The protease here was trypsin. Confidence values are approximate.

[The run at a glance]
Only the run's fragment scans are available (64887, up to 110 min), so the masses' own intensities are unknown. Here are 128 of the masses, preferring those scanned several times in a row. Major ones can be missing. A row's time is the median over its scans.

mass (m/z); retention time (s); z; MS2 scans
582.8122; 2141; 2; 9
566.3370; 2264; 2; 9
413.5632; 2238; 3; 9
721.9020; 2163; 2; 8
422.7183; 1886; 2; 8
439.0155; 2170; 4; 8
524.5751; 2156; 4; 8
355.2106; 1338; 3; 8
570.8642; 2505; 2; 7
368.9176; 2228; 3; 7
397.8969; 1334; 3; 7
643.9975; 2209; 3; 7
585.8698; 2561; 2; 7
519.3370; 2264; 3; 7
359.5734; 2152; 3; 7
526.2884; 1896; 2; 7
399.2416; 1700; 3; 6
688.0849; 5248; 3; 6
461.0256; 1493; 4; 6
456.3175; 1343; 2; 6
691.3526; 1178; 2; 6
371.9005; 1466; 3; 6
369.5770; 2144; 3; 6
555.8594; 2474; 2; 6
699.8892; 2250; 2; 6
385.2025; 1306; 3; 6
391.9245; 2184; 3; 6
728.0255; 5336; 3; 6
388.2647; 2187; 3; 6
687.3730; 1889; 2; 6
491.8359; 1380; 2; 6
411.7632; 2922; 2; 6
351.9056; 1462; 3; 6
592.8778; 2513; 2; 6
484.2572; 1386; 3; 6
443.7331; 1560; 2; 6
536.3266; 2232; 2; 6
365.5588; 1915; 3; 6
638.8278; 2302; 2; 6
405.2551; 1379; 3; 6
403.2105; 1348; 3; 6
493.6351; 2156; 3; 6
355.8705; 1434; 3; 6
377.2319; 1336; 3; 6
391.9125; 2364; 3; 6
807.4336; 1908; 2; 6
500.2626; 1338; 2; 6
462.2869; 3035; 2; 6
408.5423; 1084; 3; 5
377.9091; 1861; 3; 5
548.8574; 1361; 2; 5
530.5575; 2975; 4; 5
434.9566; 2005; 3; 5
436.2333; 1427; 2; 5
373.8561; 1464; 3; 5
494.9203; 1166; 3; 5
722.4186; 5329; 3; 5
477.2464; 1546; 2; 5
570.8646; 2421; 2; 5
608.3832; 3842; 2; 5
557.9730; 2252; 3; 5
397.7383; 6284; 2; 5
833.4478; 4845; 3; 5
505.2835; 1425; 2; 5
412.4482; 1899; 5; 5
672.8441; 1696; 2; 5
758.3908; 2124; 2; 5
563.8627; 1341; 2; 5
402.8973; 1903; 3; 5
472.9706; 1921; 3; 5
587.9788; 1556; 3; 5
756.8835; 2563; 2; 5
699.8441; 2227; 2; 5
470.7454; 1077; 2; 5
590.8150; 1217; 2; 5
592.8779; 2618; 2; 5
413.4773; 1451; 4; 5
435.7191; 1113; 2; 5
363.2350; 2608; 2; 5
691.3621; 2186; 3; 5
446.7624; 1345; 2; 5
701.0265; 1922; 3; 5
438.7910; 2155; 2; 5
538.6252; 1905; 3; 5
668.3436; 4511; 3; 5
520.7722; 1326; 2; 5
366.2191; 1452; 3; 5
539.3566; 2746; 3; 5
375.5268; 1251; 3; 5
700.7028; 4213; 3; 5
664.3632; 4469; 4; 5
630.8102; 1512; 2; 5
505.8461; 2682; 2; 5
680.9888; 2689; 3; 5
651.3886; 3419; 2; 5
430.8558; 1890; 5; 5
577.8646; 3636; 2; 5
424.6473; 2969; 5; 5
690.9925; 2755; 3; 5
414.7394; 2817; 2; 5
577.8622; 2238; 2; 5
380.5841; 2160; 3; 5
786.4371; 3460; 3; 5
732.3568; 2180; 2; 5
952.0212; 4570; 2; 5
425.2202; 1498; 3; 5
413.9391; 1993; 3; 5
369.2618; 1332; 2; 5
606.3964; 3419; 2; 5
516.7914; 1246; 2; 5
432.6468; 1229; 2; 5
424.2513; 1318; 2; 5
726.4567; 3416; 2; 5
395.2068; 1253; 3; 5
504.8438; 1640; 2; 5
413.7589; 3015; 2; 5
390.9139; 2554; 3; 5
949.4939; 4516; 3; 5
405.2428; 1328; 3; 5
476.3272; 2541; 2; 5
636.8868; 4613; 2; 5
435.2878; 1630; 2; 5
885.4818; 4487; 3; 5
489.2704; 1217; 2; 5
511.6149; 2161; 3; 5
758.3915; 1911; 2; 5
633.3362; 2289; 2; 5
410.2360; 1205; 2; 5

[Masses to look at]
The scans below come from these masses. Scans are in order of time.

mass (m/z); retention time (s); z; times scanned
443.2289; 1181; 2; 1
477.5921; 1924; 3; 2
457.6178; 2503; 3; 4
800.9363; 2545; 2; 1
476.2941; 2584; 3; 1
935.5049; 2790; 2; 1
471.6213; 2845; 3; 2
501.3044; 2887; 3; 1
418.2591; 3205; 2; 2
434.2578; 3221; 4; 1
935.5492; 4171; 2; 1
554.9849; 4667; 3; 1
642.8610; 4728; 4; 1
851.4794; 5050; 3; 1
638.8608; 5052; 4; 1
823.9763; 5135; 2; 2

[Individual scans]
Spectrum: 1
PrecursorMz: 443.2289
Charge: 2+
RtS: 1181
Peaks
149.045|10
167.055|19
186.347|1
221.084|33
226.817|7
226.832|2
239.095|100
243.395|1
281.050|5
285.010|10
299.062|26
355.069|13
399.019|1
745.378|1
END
Likeliest peptide: no peptide assigned

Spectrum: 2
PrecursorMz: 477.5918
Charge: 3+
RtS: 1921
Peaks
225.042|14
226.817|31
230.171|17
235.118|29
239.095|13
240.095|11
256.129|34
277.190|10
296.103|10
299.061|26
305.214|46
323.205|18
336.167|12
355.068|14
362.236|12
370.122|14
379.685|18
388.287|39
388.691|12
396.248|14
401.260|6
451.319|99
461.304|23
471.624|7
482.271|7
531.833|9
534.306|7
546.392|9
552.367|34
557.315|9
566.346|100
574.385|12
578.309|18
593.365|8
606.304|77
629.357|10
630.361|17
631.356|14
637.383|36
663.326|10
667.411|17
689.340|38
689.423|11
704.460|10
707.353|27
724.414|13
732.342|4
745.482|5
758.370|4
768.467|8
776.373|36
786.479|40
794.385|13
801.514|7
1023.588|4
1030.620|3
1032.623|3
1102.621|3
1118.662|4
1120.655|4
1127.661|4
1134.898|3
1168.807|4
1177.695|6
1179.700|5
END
Likeliest peptide: (tmtpro)-GDETSADK(tmtpro) 0.99
Fragment matches: [(451.319, "y1"), (566.346, "y2"), (637.383, "y3"), (724.414, "y4"), (362.236, "b1"), (606.304, "b3"), (707.353, "b4"), (794.385, "b5"), (689.340, "b4-H2O"), (776.373, "b5-H2O"), (578.309, "a3"), (305.214, "tag ion")]

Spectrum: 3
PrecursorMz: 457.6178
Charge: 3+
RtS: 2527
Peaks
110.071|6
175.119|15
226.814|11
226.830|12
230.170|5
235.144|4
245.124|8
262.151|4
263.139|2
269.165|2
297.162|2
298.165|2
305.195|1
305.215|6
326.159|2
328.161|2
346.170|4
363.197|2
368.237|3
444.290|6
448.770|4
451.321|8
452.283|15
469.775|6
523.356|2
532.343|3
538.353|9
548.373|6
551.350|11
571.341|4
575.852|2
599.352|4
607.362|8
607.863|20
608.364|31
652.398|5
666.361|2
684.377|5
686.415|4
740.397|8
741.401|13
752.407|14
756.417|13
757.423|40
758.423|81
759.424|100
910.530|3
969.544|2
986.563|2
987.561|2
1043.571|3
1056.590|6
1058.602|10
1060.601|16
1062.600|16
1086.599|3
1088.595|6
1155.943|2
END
Likeliest peptide: no peptide assigned

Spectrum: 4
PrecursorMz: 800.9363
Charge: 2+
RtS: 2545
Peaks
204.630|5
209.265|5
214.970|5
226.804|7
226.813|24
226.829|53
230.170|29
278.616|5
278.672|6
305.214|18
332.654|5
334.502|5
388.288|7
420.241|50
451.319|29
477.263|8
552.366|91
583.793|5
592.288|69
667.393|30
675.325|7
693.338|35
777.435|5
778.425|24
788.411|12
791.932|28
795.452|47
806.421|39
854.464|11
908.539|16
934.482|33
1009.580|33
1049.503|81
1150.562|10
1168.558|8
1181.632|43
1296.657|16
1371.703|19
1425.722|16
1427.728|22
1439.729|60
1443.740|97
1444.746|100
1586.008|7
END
Likeliest peptide: (tmtpro)-DGDTIQDTK(tmtpro) 0.99
Fragment matches: [(451.319, "y1"), (552.366, "y2"), (667.393, "y3"), (795.452, "y4"), (908.539, "y5"), (1009.580, "y6"), (1181.632, "y8"), (420.241, "b1"), (477.263, "b2"), (592.288, "b3"), (693.338, "b4"), (806.421, "b5"), (934.482, "b6"), (1049.503, "b7"), (1150.562, "b8"), (777.435, "y4-H2O"), (778.425, "y4-NH3"), (675.325, "b4-H2O"), (788.411, "b5-H2O"), (791.932, "parent-H2O++"), (305.214, "tag ion")]

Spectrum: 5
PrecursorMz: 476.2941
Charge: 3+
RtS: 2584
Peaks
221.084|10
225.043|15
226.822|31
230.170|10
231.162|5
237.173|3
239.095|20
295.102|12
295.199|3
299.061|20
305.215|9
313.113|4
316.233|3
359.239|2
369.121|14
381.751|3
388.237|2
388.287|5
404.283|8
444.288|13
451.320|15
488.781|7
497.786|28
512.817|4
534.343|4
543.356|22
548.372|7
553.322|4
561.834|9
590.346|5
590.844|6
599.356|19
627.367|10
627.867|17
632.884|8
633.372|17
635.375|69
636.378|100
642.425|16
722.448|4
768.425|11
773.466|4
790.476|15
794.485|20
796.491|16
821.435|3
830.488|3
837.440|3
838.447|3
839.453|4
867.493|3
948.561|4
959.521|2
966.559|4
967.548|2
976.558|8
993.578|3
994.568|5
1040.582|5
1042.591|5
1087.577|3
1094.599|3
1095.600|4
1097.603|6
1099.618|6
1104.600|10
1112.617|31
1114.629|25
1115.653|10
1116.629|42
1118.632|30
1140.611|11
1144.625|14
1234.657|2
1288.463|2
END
Likeliest peptide: (tmtpro)-RVVMGEK(tmtpro) 0.90
Fragment matches: [(451.320, "y1"), (768.425, "y4"), (867.493, "y5"), (966.559, "y6"), (231.162, "b1++"), (976.558, "b6"), (488.781, "b6++"), (543.356, "b2-NH3"), (642.425, "b3-NH3"), (773.466, "b4-NH3"), (830.488, "b5-NH3"), (948.561, "a6"), (305.215, "tag ion")]

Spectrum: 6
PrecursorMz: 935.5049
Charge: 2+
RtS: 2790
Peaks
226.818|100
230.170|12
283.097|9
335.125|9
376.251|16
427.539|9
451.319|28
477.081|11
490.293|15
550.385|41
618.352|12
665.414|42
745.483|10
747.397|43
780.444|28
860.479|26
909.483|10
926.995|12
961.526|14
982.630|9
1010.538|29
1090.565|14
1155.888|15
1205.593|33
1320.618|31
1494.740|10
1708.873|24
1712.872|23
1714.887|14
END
Likeliest peptide: (tmtpro)-ANQEITEN(deam)DVK(tmtpro) 0.99
Fragment matches: [(451.319, "y1"), (550.385, "y2"), (665.414, "y3"), (780.444, "y4"), (909.483, "y5"), (1010.538, "y6"), (376.251, "b1"), (490.293, "b2"), (618.352, "b3"), (747.397, "b4"), (860.479, "b5"), (961.526, "b6"), (1090.565, "b7"), (1205.593, "b8"), (1320.618, "b9"), (926.995, "parent-NH3++")]

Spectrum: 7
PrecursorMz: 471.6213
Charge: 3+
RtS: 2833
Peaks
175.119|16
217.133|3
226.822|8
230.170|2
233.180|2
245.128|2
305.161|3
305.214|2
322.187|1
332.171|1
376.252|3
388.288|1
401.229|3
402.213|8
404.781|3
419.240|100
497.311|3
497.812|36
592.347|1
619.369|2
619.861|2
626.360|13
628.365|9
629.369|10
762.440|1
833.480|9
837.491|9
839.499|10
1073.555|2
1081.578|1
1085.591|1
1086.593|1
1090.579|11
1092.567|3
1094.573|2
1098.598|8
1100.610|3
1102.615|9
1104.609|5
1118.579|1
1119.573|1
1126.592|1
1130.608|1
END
Likeliest peptide: (tmtpro)-AK(tmtpro)ADPFR 0.99
Fragment matches: [(175.119, "y1"), (322.187, "y2"), (419.240, "y3"), (376.252, "b1"), (404.781, "b2++"), (497.812, "b4++"), (305.161, "y2-NH3"), (401.229, "y3-H2O"), (402.213, "y3-NH3"), (217.133, "internal PF-CO"), (245.128, "internal PF"), (619.369, "internal K(tmtpro)AD"), (305.214, "tag ion")]

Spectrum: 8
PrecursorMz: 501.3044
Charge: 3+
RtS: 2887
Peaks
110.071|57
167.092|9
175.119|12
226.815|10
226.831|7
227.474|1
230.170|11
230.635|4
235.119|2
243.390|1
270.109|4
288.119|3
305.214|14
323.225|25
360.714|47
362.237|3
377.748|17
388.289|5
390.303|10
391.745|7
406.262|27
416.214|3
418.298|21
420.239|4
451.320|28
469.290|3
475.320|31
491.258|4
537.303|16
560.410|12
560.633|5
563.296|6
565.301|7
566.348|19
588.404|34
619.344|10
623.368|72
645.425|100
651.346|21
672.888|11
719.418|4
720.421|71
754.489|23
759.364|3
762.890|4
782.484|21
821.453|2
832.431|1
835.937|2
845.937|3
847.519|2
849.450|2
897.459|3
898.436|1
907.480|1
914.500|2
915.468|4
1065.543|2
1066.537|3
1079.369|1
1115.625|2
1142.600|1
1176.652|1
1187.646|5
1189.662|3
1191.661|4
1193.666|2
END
Likeliest peptide: (tmtpro)-IGIGHPGDK(tmtpro) 0.99
Fragment matches: [(451.320, "y1"), (566.348, "y2"), (623.368, "y3"), (720.421, "y4"), (360.714, "y4++"), (914.500, "y6"), (418.298, "b1"), (475.320, "b2"), (588.404, "b3"), (645.425, "b4"), (782.484, "b5"), (391.745, "b5++"), (420.239, "y5-H2O++"), (390.303, "a1"), (560.410, "a3"), (754.489, "a5"), (235.119, "internal HP"), (270.109, "internal PGD"), (110.071, "immonium H"), (305.214, "tag ion")]

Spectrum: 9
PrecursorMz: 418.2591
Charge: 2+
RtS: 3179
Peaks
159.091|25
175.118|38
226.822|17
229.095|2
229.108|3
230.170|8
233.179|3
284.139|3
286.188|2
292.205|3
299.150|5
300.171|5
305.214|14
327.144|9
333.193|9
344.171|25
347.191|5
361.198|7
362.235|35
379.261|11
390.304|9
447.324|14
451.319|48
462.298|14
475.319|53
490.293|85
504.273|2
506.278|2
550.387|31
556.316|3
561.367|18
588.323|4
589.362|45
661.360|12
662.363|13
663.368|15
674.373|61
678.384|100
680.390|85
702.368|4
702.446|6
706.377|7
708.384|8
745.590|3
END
Likeliest peptide: no peptide assigned

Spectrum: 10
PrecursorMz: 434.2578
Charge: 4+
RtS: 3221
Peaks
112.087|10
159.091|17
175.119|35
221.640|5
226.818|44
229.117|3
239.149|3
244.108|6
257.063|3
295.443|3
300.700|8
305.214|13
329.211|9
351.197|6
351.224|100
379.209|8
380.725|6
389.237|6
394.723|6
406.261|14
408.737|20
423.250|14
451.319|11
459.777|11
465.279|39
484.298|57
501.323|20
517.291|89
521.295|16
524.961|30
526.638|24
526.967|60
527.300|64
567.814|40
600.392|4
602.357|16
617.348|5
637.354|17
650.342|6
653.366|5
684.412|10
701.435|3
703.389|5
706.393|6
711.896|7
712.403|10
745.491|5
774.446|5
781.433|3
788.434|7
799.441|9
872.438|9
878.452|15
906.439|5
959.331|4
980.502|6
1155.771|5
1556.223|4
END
Likeliest peptide: (tmtpro)-RTGWLDTVAVRR 0.99
Fragment matches: [(175.119, "y1"), (501.323, "y4"), (600.392, "y5"), (300.700, "y5++"), (701.435, "y6"), (351.224, "y6++"), (408.737, "y7++"), (465.279, "y8++"), (637.354, "y11++"), (459.777, "b5++"), (517.291, "b6++"), (567.814, "b7++"), (617.348, "b8++"), (484.298, "y4-NH3"), (684.412, "y6-NH3"), (799.441, "y7-NH3"), (602.357, "b3-NH3"), (788.434, "b4-NH3"), (394.723, "b4-NH3++"), (229.117, "internal LD"), (244.108, "internal GW"), (112.087, "immonium R-NH3"), (159.091, "immonium W"), (305.214, "tag ion")]

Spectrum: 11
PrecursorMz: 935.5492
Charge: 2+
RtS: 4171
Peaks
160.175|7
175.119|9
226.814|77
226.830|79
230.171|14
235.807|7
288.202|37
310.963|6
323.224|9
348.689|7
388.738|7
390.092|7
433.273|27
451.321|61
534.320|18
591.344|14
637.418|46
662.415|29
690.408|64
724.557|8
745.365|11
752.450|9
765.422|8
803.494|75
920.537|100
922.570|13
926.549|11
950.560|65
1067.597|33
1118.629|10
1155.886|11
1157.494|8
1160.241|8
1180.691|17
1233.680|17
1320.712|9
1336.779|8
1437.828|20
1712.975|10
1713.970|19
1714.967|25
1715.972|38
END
Likeliest peptide: (tmtpro)-QTGVIFPADSVK(tmtpro) 0.99
Fragment matches: [(451.321, "y1"), (637.418, "y3"), (752.450, "y4"), (920.537, "y6"), (1067.597, "y7"), (1180.691, "y8"), (1336.779, "y10"), (1437.828, "y11"), (433.273, "b1"), (534.320, "b2"), (591.344, "b3"), (690.408, "b4"), (803.494, "b5"), (950.560, "b6"), (1233.680, "b9"), (1320.712, "b10"), (662.415, "a4"), (922.570, "a6"), (926.549, "parent-H2O++")]

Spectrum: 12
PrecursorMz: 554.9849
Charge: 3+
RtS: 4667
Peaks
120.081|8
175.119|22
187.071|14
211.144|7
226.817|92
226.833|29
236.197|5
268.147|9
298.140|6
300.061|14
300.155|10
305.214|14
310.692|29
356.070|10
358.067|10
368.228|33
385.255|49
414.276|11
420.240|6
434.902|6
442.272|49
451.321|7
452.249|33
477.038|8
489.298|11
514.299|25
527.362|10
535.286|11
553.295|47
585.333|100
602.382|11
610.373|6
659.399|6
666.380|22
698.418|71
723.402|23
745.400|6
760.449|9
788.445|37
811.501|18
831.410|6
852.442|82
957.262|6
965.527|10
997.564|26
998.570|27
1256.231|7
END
Likeliest peptide: (tmtpro)-M(ox)TIGEIIAEPLR 0.99
Fragment matches: [(175.119, "y1"), (385.255, "y3"), (514.299, "y4"), (585.333, "y5"), (698.418, "y6"), (811.501, "y7"), (997.564, "y9"), (452.249, "b1"), (553.295, "b2"), (666.380, "b3"), (723.402, "b4"), (852.442, "b5"), (965.527, "b6"), (368.228, "y3-NH3"), (489.298, "b2-CH4SO"), (535.286, "b2-H2O"), (602.382, "b3-CH4SO"), (659.399, "b4-CH4SO"), (788.445, "b5-CH4SO"), (187.071, "internal GE"), (211.144, "internal PL"), (298.140, "internal AEP"), (300.155, "internal IGE"), (305.214, "tag ion"), (998.570, "y9 isotope")]

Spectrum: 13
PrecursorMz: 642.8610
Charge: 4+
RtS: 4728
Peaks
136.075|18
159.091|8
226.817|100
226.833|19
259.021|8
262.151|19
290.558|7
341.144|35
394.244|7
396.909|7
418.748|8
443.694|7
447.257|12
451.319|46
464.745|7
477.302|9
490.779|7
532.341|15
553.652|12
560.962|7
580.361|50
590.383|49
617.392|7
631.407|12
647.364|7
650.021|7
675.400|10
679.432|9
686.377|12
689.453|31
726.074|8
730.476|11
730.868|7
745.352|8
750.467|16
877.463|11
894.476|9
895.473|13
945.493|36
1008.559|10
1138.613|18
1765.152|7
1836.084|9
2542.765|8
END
Likeliest peptide: (tmtpro)-TALVM(ox)GSASPQDLVQAVEK(tmtpro) 0.90
Fragment matches: [(451.319, "y1"), (580.361, "y2"), (679.432, "y3"), (750.467, "y4"), (477.302, "b2"), (590.383, "b3"), (689.453, "b4"), (1138.613, "b9"), (341.144, "internal PQD")]

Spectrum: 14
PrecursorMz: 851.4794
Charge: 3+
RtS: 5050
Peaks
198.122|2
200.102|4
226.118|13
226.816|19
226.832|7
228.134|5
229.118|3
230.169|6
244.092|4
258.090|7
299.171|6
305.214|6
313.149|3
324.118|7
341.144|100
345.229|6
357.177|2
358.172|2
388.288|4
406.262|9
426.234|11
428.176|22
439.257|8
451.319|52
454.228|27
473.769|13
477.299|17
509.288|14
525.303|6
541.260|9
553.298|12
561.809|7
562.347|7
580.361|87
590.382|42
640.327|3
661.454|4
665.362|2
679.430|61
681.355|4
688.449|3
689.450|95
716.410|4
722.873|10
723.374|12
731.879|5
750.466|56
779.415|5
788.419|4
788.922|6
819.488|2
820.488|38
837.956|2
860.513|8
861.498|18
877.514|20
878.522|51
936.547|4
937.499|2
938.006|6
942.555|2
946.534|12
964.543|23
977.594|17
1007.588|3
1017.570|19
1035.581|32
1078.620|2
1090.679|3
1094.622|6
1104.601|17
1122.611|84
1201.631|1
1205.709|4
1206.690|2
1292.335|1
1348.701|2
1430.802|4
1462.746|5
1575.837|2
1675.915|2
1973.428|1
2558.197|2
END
Relative to scan 13, the neutral mass is about 16.00 Da lighter. Recurring here: that scan's b2, b3, b4, y1, y2, y3 and y4. Moved by the same mass: scan 13's b9 to 1122.611.
Likeliest peptide: (tmtpro)-TALVMGSASPQDLVQAVEK(tmtpro) 0.99
Fragment matches: [(451.319, "y1"), (580.361, "y2"), (679.430, "y3"), (750.466, "y4"), (878.522, "y5"), (977.594, "y6"), (1090.679, "y7"), (1205.709, "y8"), (1430.802, "y10"), (1675.915, "y13"), (406.262, "b1"), (477.299, "b2"), (590.382, "b3"), (689.450, "b4"), (820.488, "b5"), (877.514, "b6"), (964.543, "b7"), (1035.581, "b8"), (1122.611, "b9"), (1462.746, "b12"), (1575.837, "b13"), (562.347, "y2-H2O"), (860.513, "y5-H2O"), (861.498, "y5-NH3"), (946.534, "b7-H2O"), (1017.570, "b8-H2O"), (1104.601, "b9-H2O"), (661.454, "a4"), (936.547, "a7"), (1007.588, "a8"), (1094.622, "a9"), (198.122, "internal PQ-CO"), (200.102, "internal QA"), (226.118, "internal PQ"), (228.134, "internal VQ"), (229.118, "internal DL"), (244.092, "internal QD"), (299.171, "internal VQA"), (313.149, "internal SPQ"), (341.144, "internal PQD"), (357.177, "internal QDL"), (428.176, "internal SPQD"), (454.228, "internal PQDL"), (553.298, "internal PQDLV"), (681.355, "internal PQDLVQ"), (305.214, "tag ion")]

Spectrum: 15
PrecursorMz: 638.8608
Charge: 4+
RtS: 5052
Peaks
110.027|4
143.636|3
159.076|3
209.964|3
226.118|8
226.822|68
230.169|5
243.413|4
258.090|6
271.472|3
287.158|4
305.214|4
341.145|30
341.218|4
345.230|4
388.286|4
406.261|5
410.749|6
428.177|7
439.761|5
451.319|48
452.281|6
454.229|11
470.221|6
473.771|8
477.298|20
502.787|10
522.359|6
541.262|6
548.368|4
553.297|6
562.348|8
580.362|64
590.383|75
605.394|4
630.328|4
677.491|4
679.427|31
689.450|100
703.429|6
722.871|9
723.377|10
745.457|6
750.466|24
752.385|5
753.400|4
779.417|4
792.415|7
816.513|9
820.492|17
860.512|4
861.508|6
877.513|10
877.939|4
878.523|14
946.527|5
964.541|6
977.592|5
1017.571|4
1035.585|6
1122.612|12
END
The same neutral mass as scan 14, at another charge and at about the same time. Recurring here: that scan's b8, b9, y1, y2, y3, y4, y5 and y6.
Likeliest peptide: (tmtpro)-TALVMGSASPQDLVQAVEK(tmtpro) 0.99
Fragment matches: [(451.319, "y1"), (580.362, "y2"), (679.427, "y3"), (750.466, "y4"), (878.523, "y5"), (977.592, "y6"), (406.261, "b1"), (477.298, "b2"), (590.383, "b3"), (689.450, "b4"), (820.492, "b5"), (877.513, "b6"), (964.541, "b7"), (1035.585, "b8"), (1122.612, "b9"), (562.348, "y2-H2O"), (860.512, "y5-H2O"), (946.527, "b7-H2O"), (1017.571, "b8-H2O"), (159.076, "internal SA"), (226.118, "internal PQ"), (341.145, "internal PQD"), (341.218, "internal LVQ"), (428.177, "internal SPQD"), (454.229, "internal PQDL"), (553.297, "internal PQDLV"), (305.214, "tag ion")]

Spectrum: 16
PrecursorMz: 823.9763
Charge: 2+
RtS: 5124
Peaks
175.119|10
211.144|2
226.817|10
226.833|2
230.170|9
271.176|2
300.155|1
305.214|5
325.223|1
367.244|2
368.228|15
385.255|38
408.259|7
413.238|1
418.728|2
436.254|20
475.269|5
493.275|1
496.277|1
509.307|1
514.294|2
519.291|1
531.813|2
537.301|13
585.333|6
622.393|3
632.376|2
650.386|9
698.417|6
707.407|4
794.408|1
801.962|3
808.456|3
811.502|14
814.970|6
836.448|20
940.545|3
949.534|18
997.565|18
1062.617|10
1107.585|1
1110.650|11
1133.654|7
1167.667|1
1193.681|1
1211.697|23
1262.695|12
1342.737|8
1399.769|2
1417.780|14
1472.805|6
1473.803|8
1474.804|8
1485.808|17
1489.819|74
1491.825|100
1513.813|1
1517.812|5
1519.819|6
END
Against scan 12, this peptide measures about 15.99 Da lighter. Recurring here: that scan's y1, y3, y4, y5, y6, y7 and y9. Shifted by that mass: that scan's b1 to 436.254, b2 to 537.301, b3 to 650.386, b4 to 707.407, b5 to 836.448.
Likeliest peptide: (tmtpro)-MTIGEIIAEPLR 0.99
Fragment matches: [(175.119, "y1"), (385.255, "y3"), (514.294, "y4"), (585.333, "y5"), (698.417, "y6"), (811.502, "y7"), (940.545, "y8"), (997.565, "y9"), (1110.650, "y10"), (1211.697, "y11"), (436.254, "b1"), (537.301, "b2"), (650.386, "b3"), (707.407, "b4"), (836.448, "b5"), (949.534, "b6"), (1062.617, "b7"), (1133.654, "b8"), (1262.695, "b9"), (271.176, "y2-NH3"), (367.244, "y3-H2O"), (368.228, "y3-NH3"), (1193.681, "y11-H2O"), (519.291, "b2-H2O"), (632.376, "b3-H2O"), (408.259, "a1"), (509.307, "a2"), (622.393, "a3"), (808.456, "a5"), (814.970, "parent-H2O++"), (211.144, "internal PL"), (300.155, "internal IGE"), (413.238, "internal IGEI"), (305.214, "tag ion")]

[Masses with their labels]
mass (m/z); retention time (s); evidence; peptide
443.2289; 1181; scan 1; unknown
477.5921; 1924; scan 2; (tmtpro)-GDETSADK(tmtpro)
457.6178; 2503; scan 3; unknown
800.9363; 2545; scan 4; (tmtpro)-DGDTIQDTK(tmtpro)
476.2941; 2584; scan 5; (tmtpro)-RVVMGEK(tmtpro)
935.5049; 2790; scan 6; (tmtpro)-ANQEITEN(deam)DVK(tmtpro)
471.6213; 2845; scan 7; (tmtpro)-AK(tmtpro)ADPFR
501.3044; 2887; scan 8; (tmtpro)-IGIGHPGDK(tmtpro)
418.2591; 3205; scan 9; unknown
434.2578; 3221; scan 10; (tmtpro)-RTGWLDTVAVRR
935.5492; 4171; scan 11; (tmtpro)-QTGVIFPADSVK(tmtpro)
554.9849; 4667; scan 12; (tmtpro)-M(ox)TIGEIIAEPLR
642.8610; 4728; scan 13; (tmtpro)-TALVM(ox)GSASPQDLVQAVEK(tmtpro)
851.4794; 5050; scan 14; (tmtpro)-TALVMGSASPQDLVQAVEK(tmtpro)
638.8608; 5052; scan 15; (tmtpro)-TALVMGSASPQDLVQAVEK(tmtpro)
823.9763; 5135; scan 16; (tmtpro)-MTIGEIIAEPLR